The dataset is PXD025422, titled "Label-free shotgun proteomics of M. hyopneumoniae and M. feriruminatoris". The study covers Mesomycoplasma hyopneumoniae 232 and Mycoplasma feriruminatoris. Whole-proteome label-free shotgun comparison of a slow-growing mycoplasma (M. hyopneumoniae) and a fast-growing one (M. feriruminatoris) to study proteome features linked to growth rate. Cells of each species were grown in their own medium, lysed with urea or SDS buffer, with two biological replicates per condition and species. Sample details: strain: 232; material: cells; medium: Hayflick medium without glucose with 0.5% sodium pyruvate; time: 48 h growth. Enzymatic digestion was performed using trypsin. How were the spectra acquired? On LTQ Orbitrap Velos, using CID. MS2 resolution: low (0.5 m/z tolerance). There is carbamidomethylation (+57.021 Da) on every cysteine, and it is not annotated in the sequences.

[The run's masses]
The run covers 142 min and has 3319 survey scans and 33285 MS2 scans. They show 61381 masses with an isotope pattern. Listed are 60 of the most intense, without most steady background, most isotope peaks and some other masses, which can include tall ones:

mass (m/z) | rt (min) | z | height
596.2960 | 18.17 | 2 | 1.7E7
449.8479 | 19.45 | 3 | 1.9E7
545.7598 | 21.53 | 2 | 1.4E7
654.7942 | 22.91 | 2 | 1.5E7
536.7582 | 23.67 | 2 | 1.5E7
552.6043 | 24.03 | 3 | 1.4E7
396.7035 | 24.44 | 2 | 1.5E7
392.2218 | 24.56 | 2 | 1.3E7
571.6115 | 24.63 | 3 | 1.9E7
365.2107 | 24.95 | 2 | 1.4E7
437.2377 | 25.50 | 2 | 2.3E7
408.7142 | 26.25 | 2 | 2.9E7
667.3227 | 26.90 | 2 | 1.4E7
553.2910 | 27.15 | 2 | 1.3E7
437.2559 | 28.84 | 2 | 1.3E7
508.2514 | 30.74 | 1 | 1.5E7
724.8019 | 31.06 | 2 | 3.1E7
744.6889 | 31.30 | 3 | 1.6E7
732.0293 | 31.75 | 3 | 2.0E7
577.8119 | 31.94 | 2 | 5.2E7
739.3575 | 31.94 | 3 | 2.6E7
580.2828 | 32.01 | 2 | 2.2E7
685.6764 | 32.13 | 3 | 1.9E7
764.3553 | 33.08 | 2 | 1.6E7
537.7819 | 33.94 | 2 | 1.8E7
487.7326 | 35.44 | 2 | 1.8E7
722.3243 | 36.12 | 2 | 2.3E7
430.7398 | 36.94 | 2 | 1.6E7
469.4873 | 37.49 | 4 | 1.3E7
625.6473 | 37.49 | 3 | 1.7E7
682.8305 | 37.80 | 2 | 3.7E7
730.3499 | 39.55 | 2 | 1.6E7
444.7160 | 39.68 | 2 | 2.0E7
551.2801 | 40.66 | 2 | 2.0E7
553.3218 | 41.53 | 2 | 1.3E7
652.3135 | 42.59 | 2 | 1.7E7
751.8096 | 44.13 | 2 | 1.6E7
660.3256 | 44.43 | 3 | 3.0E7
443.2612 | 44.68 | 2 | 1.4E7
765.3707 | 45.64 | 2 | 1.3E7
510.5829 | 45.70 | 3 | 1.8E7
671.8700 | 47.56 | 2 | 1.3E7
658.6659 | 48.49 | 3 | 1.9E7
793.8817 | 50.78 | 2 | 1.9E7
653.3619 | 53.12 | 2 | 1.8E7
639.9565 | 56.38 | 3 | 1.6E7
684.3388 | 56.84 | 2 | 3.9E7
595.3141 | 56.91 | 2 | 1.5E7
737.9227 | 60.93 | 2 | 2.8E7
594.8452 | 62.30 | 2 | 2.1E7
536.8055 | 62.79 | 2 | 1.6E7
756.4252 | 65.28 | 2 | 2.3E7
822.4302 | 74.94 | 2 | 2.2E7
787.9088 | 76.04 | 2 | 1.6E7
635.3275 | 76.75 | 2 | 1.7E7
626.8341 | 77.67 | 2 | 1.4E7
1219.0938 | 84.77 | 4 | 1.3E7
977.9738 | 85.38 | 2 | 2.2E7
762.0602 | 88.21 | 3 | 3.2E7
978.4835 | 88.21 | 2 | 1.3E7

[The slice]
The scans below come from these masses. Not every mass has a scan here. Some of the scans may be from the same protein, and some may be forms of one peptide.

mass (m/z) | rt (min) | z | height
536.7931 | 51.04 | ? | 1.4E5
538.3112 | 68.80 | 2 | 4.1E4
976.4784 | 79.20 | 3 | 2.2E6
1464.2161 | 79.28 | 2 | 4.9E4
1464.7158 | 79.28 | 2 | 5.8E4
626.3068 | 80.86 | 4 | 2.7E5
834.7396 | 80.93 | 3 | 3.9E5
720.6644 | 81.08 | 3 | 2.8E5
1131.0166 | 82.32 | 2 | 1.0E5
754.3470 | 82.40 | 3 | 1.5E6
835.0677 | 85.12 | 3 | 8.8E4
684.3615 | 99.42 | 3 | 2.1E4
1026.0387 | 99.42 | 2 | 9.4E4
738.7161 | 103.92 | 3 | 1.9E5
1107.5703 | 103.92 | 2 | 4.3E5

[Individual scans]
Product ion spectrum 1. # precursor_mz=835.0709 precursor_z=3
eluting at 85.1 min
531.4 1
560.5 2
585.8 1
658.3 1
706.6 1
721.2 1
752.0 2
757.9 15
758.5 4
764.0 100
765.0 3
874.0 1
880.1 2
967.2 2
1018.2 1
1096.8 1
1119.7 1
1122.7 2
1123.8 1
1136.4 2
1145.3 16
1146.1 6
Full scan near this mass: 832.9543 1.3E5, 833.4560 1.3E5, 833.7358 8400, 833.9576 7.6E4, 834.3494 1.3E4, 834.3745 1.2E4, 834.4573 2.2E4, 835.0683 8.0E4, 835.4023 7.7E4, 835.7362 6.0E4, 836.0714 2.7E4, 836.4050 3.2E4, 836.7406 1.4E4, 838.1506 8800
Putative IDs:
  TLPGTTWDFHVEPDNFN[+0.9840]DRLK (about even)
  TLPGTTWDFHVEPDN[+0.9840]FNDRLK (less likely)
Matched peaks under the best match: 757.9 [y19-H2O+++] | 764.0 [y19+++] | 967.2 [y15++] | 1145.3 [y19++]

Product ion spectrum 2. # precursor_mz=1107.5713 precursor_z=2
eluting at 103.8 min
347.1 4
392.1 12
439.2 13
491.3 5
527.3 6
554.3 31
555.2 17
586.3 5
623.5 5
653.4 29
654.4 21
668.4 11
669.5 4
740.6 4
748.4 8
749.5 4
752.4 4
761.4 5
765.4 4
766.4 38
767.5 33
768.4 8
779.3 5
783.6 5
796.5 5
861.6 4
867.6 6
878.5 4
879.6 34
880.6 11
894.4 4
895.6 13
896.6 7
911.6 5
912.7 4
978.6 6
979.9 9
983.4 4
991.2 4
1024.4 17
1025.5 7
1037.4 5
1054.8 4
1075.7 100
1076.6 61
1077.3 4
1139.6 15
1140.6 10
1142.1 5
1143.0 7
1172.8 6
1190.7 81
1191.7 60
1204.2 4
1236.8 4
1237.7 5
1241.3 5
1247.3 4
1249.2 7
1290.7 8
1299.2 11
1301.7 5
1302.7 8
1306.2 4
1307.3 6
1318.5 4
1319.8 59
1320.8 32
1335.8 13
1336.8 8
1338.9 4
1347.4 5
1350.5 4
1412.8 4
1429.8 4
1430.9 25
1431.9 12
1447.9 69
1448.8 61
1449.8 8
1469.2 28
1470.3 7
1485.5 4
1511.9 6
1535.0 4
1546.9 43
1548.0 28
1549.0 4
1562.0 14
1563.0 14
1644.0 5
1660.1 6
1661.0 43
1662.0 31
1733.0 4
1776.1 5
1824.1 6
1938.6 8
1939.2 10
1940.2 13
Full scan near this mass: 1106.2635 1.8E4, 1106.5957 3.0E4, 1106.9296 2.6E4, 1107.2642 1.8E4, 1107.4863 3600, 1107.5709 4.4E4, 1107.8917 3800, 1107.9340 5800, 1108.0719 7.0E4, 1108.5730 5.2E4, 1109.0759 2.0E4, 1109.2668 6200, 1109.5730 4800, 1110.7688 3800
Putative IDs:
  YIDYLVQEDPVLLVDYTR (almost certain)
Matched peaks: 392.1 [b3] | 439.2 [y3] | 527.3 [a4] | 554.3 [y4] | 653.4 [y5] | 668.4 [b5] | 669.5 [b5 M+1] | 748.4 [y6-H2O] | 766.4 [y6] | 861.6 [y7-H2O] | 867.6 [a7] | 878.5 [b7-NH3] | 879.6 [y7] | 880.6 [y7 M+1] | 895.6 [b7] | 896.6 [b7 M+1] | 978.6 [y8] | 1024.4 [b8] | 1025.5 [b8 M+1] | 1075.7 [y9] | 1076.6 [y9 M+1] | 1139.6 [b9] | 1140.6 [b9 M+1] | 1172.8 [y10-H2O] | 1190.7 [y10] | 1191.7 [y10 M+1] | 1236.8 [b10] | 1301.7 [y11-H2O] | 1302.7 [y11-NH3] | 1319.8 [y11] | 1320.8 [y11 M+1] | 1335.8 [b11] | 1336.8 [b11 M+1] | 1429.8 [y12-H2O] | 1430.9 [b12-H2O or y12-NH3] | 1447.9 [y12] | 1546.9 [y13] | 1548.0 [y13 M+1] | 1562.0 [b13] | 1563.0 [b13 M+1] | 1644.0 [b14-NH3] | 1660.1 [y14] | 1661.0 [b14] | 1662.0 [b14 M+1] | 1776.1 [b15] | 1939.2 [b16] | 1940.2 [b16 M+1]

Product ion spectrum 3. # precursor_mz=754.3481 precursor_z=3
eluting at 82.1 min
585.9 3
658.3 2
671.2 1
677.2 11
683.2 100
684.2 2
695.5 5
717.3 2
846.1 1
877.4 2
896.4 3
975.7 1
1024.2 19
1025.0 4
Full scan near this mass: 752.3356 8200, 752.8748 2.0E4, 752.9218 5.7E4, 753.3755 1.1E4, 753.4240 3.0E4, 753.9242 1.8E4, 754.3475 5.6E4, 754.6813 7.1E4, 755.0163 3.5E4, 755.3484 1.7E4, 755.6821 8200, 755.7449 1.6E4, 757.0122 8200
Putative IDs:
  TLPGTTWDFHVEPDNFNDR (highly likely)
Matched peaks: 677.2 [y17-H2O+++] | 683.2 [y17+++] | 695.5 [y11++] | 896.4 [y14++] | 1024.2 [y17++]

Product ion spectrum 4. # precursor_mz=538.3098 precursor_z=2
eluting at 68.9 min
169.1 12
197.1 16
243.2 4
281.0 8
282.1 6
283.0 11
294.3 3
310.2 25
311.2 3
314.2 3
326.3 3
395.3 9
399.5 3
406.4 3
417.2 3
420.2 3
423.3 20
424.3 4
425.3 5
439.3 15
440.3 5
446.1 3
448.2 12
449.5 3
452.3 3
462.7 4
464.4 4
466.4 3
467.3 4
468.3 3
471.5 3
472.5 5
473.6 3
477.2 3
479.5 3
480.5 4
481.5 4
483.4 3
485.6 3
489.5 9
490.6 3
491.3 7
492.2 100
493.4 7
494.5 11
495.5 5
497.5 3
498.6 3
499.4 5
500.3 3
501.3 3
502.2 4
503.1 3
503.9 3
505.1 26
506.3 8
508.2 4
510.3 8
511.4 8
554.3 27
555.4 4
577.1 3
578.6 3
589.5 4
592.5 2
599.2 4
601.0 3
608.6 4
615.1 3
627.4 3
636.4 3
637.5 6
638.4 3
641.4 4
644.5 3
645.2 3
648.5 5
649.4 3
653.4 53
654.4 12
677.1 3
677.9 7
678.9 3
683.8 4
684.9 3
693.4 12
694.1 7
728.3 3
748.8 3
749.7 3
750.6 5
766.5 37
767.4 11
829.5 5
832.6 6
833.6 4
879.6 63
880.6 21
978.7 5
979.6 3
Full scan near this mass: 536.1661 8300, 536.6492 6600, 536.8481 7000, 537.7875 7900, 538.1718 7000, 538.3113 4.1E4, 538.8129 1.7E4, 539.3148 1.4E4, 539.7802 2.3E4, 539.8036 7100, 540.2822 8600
Against scan 2, the neutral mass is about 1138.52 Da lighter. Recurring here: that scan's y3, y4, y5, y6, y7 and y8. Shifted by that mass: that scan's b11 to 197.1 (b2 here), b13 to 423.3 (b4 here), b15 to 637.5 (b6 here).
Putative IDs:
  PVLLVDYTR (almost certain)
Matched peaks: 169.1 [a2] | 197.1 [b2] | 310.2 [b3] | 395.3 [a4] | 423.3 [b4] | 424.3 [b4 M+1] | 439.3 [y3] | 554.3 [y4] | 555.4 [y4 M+1] | 637.5 [b6] | 653.4 [y5] | 654.4 [y5 M+1] | 766.5 [y6] | 767.4 [y6 M+1] | 879.6 [y7] | 880.6 [y7 M+1] | 978.7 [y8] | 979.6 [y8 M+1]

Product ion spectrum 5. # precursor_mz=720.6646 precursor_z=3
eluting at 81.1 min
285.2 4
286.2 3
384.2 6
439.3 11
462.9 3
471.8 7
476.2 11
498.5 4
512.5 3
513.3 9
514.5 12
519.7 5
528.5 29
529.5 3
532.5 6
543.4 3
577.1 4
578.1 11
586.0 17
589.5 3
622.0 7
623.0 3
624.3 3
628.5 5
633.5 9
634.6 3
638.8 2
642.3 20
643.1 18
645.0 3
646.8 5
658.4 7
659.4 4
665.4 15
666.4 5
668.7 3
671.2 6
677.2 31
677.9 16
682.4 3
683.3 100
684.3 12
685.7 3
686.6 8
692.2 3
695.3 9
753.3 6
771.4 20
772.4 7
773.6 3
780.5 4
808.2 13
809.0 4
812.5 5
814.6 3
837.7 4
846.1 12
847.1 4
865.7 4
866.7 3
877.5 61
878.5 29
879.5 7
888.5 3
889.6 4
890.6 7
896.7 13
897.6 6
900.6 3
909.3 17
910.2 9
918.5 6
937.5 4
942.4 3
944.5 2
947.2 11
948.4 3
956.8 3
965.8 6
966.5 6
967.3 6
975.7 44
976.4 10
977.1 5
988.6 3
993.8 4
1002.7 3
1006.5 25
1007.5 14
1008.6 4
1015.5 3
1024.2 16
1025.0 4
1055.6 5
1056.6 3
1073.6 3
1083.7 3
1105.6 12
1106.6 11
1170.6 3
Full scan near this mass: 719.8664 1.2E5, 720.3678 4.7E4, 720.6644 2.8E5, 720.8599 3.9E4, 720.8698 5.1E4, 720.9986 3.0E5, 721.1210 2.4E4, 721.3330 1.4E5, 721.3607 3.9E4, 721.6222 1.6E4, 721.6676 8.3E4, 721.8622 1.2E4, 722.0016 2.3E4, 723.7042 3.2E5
Relative to scan 3, the neutral mass is about 101.05 Da lighter. Recurring here: scan 3's y11++, y14++, y17++ and y17+++.
Putative IDs:
  LPGTTWDFHVEPDNFNDR (almost certain)
Matched peaks: 439.3 [y7++] | 528.5 [b9++] | 578.1 [b10++] | 633.5 [b11-H2O++] | 642.3 [b11++] | 665.4 [y5] | 666.4 [y5 M+1] | 677.2 [y17-H2O+++] | 683.3 [y17+++] | 695.3 [y11++] | 771.4 [b7] | 772.4 [b7 M+1] | 846.1 [y13++] | 877.5 [y7] | 878.5 [y7 M+1] | 896.7 [y14++] | 918.5 [b8] | 947.2 [y15++] | 975.7 [y16++] | 1006.5 [y8] | 1007.5 [y8 M+1] | 1024.2 [y17++] | 1055.6 [b9] | 1056.6 [b9 M+1] | 1105.6 [y9]

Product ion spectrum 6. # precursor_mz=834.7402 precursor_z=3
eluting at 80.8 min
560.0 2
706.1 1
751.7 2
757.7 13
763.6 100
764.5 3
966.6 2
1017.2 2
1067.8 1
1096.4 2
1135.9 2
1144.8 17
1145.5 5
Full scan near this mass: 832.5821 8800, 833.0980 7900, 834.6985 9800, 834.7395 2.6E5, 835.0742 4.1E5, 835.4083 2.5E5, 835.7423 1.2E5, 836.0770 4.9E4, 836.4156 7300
Putative IDs:
  TLPGTTWDFHVEPDNFNDRLK (highly likely)
Matched peaks: 757.7 [y19-H2O+++ or b7] | 763.6 [y19+++] | 966.6 [y15++] | 1144.8 [y19++]

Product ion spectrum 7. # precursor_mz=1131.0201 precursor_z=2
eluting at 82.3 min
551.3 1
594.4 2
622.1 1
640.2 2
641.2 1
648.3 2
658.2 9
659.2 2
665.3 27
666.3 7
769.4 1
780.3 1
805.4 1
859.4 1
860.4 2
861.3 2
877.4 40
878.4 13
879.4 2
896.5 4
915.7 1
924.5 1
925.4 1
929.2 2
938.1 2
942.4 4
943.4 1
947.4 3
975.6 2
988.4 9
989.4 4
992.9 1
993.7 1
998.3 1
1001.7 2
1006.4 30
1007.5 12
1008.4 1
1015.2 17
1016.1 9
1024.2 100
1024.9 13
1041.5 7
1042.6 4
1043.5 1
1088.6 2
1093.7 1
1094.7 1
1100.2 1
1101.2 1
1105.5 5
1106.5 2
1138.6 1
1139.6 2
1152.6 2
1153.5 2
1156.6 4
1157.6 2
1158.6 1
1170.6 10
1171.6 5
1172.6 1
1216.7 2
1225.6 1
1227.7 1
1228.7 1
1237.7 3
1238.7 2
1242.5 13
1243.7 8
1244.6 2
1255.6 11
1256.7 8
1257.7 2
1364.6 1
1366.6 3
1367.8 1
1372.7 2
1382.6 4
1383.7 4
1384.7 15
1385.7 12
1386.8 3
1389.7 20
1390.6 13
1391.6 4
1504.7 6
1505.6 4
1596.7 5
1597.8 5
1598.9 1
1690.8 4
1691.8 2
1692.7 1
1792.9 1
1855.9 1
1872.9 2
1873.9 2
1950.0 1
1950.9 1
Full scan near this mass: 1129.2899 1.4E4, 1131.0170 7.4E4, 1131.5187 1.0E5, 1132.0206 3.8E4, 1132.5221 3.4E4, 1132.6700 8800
Compared with scan 5, the neutral mass is about 101.05 Da heavier. Shared peaks include that scan's y5, y7, y8, y9, y14++ and y17++. Shifted by that mass: scan 5's b9 to 1156.6 (b10 here).
Putative IDs:
  TLPGTTWDFHVEPDNFNDR (almost certain)
Matched peaks: 648.3 [y5-NH3] | 665.3 [y5] | 666.3 [y5 M+1] | 860.4 [y7-NH3] | 877.4 [y7] | 878.4 [y7 M+1] | 896.5 [y14++] | 988.4 [y8-H2O] | 1006.4 [y8] | 1007.5 [y8 M+1] | 1015.2 [y17-H2O++] | 1024.2 [y17++] | 1088.6 [y9-NH3] | 1105.5 [y9] | 1106.5 [y9 M+1] | 1156.6 [b10] | 1157.6 [b10 M+1] | 1237.7 [b11-H2O] | 1238.7 [b11-H2O M+1] | 1242.5 [y10] | 1243.7 [y10 M+1] | 1255.6 [b11] | 1256.7 [b11 M+1] | 1366.6 [b12-H2O] | 1372.7 [y11-NH3] | 1384.7 [b12] | 1385.7 [b12 M+1] | 1389.7 [y11] | 1390.6 [y11 M+1] | 1504.7 [y12] | 1505.6 [y12 M+1] | 1596.7 [b14] | 1597.8 [b14 M+1] | 1690.8 [y13] | 1691.8 [y13 M+1]

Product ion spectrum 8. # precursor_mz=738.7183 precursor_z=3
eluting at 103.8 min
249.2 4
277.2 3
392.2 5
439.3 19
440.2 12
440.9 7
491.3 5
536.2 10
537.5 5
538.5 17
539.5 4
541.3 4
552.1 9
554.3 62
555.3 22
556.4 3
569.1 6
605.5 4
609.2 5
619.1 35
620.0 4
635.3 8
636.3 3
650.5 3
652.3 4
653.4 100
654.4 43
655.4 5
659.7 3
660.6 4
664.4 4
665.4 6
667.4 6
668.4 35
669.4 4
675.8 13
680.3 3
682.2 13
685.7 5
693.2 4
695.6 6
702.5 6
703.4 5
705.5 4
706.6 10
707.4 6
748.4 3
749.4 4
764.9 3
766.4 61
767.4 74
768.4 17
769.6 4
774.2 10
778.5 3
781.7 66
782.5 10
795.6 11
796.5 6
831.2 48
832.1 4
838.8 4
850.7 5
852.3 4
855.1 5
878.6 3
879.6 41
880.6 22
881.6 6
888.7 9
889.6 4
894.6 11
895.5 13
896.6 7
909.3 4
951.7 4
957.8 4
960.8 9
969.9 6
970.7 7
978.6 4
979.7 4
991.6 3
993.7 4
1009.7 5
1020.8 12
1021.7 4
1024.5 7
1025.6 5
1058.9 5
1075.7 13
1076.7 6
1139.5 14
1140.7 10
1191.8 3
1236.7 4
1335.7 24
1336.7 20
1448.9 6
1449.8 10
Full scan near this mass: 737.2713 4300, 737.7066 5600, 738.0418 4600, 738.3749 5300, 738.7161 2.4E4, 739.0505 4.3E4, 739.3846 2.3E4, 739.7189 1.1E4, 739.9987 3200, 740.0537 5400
The same neutral mass as scan 2, at another charge and at about the same time. The peaks in common include that scan's b11, y3, y4, y5, y6, y7, y8 and y9.
Putative IDs:
  YIDYLVQEDPVLLVDYTR (almost certain)
Matched peaks: 249.2 [a2] | 277.2 [b2] | 392.2 [b3] | 439.3 [y3] | 538.5 [y9++] | 554.3 [y4] | 619.1 [b10++] | 635.3 [y5-H2O] | 653.4 [y5] | 654.4 [y5 M+1] | 668.4 [b11++ or b5] | 766.4 [y6] | 767.4 [b6] | 768.4 [b6 M+1] | 774.2 [y13++] | 781.7 [b13++] | 831.2 [b14++] | 879.6 [y7] | 880.6 [y7 M+1] | 888.7 [b15++] | 895.5 [b7] | 896.6 [b7 M+1] | 978.6 [y8] | 1020.8 [b17++] | 1024.5 [b8] | 1025.6 [b8 M+1] | 1075.7 [y9] | 1076.7 [y9 M+1] | 1139.5 [b9] | 1140.7 [b9 M+1] | 1236.7 [b10] | 1335.7 [b11] | 1336.7 [b11 M+1] | 1448.9 [b12]

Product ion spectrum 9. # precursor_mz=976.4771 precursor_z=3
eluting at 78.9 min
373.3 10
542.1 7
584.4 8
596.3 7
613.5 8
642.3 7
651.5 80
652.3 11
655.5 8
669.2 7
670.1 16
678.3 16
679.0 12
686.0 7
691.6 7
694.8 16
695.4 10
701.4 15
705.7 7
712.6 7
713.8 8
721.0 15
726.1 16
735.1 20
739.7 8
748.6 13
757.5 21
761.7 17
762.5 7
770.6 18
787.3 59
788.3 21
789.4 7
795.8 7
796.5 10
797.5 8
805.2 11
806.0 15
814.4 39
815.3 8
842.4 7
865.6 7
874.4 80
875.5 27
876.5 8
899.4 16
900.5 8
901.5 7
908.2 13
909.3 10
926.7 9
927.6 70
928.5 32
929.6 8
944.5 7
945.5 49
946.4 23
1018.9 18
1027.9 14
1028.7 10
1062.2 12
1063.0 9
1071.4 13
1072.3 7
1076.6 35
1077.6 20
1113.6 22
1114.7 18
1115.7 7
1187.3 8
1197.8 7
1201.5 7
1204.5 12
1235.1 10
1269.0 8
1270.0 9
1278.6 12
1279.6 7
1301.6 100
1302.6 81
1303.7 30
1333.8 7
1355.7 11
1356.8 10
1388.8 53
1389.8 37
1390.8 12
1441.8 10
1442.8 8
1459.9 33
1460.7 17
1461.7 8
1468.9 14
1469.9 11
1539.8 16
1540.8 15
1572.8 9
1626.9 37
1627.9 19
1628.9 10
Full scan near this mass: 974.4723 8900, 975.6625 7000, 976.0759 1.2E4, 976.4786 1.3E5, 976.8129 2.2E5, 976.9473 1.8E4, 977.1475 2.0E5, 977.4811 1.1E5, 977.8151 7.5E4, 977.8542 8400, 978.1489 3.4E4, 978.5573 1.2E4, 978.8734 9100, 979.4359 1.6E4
Putative IDs:
  TEREGQLIWNQLASPQMASPETSPEK (almost certain)
Matched peaks: 373.3 [y3] | 651.5 [y12++] | 678.3 [b11++] | 686.0 [y13-H2O++] | 694.8 [y13++] | 701.4 [b6] | 735.1 [b12++] | 770.6 [b13++] | 787.3 [y7] | 788.3 [y7 M+1] | 796.5 [b7-H2O] | 814.4 [b7 or b14++] | 874.4 [y8] | 875.5 [y8 M+1] | 908.2 [y17++] | 926.7 [b16++] | 927.6 [b8] | 928.5 [b8 M+1] | 945.5 [y9] | 946.4 [y9 M+1] | 1027.9 [b18++] | 1062.2 [b19-H2O++] | 1071.4 [b19++] | 1076.6 [y10] | 1077.6 [y10 M+1] | 1113.6 [b9] | 1114.7 [b9 M+1] | 1197.8 [y22-H2O++] | 1204.5 [y11] | 1235.1 [b22++] | 1278.6 [b23++] | 1301.6 [y12] | 1302.6 [y12 M+1] | 1355.7 [b11] | 1356.8 [b11 M+1] | 1388.8 [y13] | 1389.8 [y13 M+1] | 1459.9 [y14] | 1460.7 [y14 M+1] | 1468.9 [b12] | 1469.9 [b12 M+1] | 1539.8 [b13] | 1540.8 [b13 M+1] | 1572.8 [y15] | 1626.9 [b14] | 1627.9 [b14 M+1]

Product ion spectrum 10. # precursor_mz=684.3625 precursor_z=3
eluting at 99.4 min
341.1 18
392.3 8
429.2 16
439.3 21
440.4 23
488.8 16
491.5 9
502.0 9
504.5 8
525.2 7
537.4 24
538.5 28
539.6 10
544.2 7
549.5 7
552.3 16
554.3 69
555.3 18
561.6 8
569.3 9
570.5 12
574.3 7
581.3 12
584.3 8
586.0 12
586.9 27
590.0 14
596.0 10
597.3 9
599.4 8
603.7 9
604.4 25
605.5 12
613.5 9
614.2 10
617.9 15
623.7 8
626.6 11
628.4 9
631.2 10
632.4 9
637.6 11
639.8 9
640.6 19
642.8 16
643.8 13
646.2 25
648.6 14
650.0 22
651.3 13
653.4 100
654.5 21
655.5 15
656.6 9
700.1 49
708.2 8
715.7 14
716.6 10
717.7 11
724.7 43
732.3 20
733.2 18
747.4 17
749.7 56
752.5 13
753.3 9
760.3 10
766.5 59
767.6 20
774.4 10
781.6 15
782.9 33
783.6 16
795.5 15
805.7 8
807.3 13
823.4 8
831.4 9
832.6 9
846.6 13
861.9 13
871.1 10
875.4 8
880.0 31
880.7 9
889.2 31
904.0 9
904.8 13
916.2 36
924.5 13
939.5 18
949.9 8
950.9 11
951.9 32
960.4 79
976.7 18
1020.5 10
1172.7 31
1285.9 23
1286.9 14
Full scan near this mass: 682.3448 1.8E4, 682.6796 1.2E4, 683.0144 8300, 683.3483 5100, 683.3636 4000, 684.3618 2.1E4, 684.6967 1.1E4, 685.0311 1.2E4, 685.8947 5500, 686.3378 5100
Compared with scan 2, the neutral mass is about 163.06 Da lighter. Shared peaks include that scan's y3, y4, y5 and y6. Shifted by that mass: scan 2's b11 to 1172.7 (b10 here).
Putative IDs:
  IDYLVQEDPVLLVDYTR (almost certain)
Matched peaks: 392.3 [b3] | 439.3 [y3] | 488.8 [b8++] | 537.4 [b9++ or y4-NH3] | 538.5 [y9++] | 554.3 [y4] | 555.3 [y4 M+1] | 586.9 [b10++ or y10-H2O++] | 596.0 [y10++] | 604.4 [b5] | 605.5 [b5 M+1] | 653.4 [y5] | 654.5 [y5 M+1] | 700.1 [b12++] | 724.7 [y12++] | 749.7 [b13++] | 766.5 [y6] | 767.6 [y6 M+1] | 1172.7 [b10]

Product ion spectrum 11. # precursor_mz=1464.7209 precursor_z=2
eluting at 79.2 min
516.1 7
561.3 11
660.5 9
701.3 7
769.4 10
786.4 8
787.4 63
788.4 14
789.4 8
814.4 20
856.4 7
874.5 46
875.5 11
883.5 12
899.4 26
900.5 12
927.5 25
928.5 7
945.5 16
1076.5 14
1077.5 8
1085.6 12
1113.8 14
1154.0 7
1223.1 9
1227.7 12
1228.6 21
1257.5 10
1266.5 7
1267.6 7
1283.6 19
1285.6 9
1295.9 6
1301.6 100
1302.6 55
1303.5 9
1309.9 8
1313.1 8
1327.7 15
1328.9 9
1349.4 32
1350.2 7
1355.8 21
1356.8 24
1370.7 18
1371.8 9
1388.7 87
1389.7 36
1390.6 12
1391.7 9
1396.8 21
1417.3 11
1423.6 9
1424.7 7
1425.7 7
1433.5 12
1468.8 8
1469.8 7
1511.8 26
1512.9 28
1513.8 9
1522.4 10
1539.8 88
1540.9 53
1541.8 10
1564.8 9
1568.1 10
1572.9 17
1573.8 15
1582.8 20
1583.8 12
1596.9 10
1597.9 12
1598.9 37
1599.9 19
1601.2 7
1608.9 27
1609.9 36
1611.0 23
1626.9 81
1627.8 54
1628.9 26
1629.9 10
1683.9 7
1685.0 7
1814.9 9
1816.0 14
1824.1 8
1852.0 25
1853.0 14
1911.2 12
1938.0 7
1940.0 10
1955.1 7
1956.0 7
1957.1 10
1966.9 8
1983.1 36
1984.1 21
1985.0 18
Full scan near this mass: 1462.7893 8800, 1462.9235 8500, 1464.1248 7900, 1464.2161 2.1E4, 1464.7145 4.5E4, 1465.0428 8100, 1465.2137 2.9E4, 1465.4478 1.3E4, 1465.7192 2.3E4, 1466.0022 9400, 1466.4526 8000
Putative IDs:
  TEREGQLIWNQLASPQMASPETSPEK selected as M+1 (more likely than not)
  TEREGQLIWN[+0.9840]QLASPQMASPETSPEK (less likely)
  TEREGQLIWNQ[+0.9840]LASPQMASPETSPEK (less likely)
Matched peaks under the best match: 561.3 [y5] | 701.3 [b6] | 769.4 [y7-H2O] | 786.4 [a7] | 787.4 [y7] | 788.4 [y7 M+1] | 814.4 [b7] | 856.4 [y8-H2O] | 874.5 [y8] | 875.5 [y8 M+1] | 927.5 [b8] | 945.5 [y9] | 1076.5 [y10] | 1077.5 [y10 M+1] | 1085.6 [a9] | 1227.7 [b10] | 1283.6 [y12-H2O] | 1301.6 [y12] | 1302.6 [y12 M+1] | 1327.7 [a11] | 1349.4 [y24++] | 1355.8 [b11] | 1370.7 [y13-H2O] | 1371.8 [y13-H2O M+1] | 1388.7 [y13] | 1389.7 [y13 M+1] | 1468.8 [b12] | 1469.8 [b12 M+1] | 1511.8 [a13] | 1539.8 [b13] | 1540.9 [b13 M+1] | 1572.9 [y15] | 1573.8 [y15 M+1] | 1598.9 [a14] | 1608.9 [b14-H2O] | 1626.9 [b14] | 1627.8 [b14 M+1] | 1683.9 [y16-NH3] | 1685.0 [y16-NH3 M+1] | 1814.9 [y17] | 1852.0 [b16] | 1853.0 [b16 M+1] | 1955.1 [a17] | 1983.1 [b17] | 1984.1 [b17 M+1]

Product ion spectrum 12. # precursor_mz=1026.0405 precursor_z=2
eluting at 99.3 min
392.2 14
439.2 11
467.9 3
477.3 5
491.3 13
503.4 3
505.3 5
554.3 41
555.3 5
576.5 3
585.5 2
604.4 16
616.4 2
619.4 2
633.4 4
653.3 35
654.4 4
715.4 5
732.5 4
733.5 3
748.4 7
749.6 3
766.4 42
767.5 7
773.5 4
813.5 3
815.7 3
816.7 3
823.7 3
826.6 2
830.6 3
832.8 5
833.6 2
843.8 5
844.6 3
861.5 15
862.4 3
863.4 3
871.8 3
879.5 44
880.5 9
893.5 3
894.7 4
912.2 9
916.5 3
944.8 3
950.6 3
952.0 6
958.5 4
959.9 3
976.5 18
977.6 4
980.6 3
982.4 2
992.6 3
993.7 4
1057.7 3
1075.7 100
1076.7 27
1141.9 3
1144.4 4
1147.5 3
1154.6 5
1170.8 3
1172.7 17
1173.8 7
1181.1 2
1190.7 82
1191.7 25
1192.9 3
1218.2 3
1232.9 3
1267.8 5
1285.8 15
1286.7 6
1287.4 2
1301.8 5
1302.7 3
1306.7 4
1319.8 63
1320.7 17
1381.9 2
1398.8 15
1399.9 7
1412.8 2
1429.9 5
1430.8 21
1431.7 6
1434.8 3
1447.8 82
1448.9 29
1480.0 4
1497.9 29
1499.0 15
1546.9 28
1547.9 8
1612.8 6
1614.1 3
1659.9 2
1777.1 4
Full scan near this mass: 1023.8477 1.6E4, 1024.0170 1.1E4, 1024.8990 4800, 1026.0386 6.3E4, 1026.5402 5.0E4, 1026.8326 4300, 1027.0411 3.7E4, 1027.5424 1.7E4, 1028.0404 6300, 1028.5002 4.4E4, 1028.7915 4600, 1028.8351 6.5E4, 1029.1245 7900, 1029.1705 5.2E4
The same neutral mass as scan 10, at another charge and at about the same time. The peaks in common include that scan's b3, b5, b10, y3, y4, y5 and y6.
Putative IDs:
  IDYLVQEDPVLLVDYTR (almost certain)
Matched peaks: 392.2 [b3] | 439.2 [y3] | 477.3 [a4] | 505.3 [b4] | 554.3 [y4] | 555.3 [y4 M+1] | 576.5 [a5] | 604.4 [b5] | 653.3 [y5] | 654.4 [y5 M+1] | 715.4 [b6-NH3] | 732.5 [b6] | 748.4 [y6-H2O] | 749.6 [y6-H2O M+1] | 766.4 [y6] | 767.5 [y6 M+1] | 830.6 [y14++] | 861.5 [b7] | 862.4 [b7 M+1] | 879.5 [y7] | 880.5 [y7 M+1] | 912.2 [y15++] | 958.5 [b8-H2O] | 976.5 [b8] | 977.6 [b8 M+1] | 1057.7 [y9-H2O] | 1075.7 [y9] | 1076.7 [y9 M+1] | 1154.6 [b10-H2O] | 1172.7 [b10] | 1173.8 [b10 M+1] | 1190.7 [y10] | 1191.7 [y10 M+1] | 1267.8 [b11-H2O] | 1285.8 [b11] | 1286.7 [b11 M+1] | 1301.8 [y11-H2O] | 1319.8 [y11] | 1320.7 [y11 M+1] | 1398.8 [b12] | 1399.9 [b12 M+1] | 1430.8 [y12-NH3] | 1431.7 [y12-NH3 M+1] | 1447.8 [y12] | 1448.9 [y12 M+1] | 1497.9 [b13] | 1499.0 [b13 M+1] | 1546.9 [y13] | 1547.9 [y13 M+1] | 1659.9 [y14]

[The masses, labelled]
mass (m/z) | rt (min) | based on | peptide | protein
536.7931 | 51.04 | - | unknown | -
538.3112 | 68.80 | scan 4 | PVLLVDYTR | mhp683
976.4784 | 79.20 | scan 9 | TEREGQLIWNQLASPQMASPETSPEK | mhp683
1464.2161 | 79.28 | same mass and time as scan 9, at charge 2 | TEREGQLIWNQLASPQMASPETSPEK | mhp683
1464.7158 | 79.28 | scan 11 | TEREGQLIWNQLASPQMASPETSPEK selected as M+1 (uncertain) | mhp683
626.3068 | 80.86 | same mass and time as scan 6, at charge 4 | TLPGTTWDFHVEPDNFNDRLK | mhp683
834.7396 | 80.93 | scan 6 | TLPGTTWDFHVEPDNFNDRLK | mhp683
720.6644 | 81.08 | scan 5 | LPGTTWDFHVEPDNFNDR | mhp683
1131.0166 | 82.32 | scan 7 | TLPGTTWDFHVEPDNFNDR | mhp683
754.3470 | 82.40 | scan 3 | TLPGTTWDFHVEPDNFNDR | mhp683
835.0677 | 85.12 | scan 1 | TLPGTTWDFHVEPDNFN[+0.9840]DRLK (site uncertain) | mhp683
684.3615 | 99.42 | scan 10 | IDYLVQEDPVLLVDYTR | mhp683
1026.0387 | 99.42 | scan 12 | IDYLVQEDPVLLVDYTR | mhp683
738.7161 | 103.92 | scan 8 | YIDYLVQEDPVLLVDYTR | mhp683
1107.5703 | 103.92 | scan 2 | YIDYLVQEDPVLLVDYTR | mhp683

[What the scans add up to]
- Scans 1, 2, 3, 4, 5, 6, 7, 8, 9, 10, 11 and 12: 7 peptides of PB1 domain-containing protein (mhp683, Q5ZZM4, Mesomycoplasma hyopneumoniae). These scans cover residues 796-816, 854-871 and 877-902 of its 1194 residues.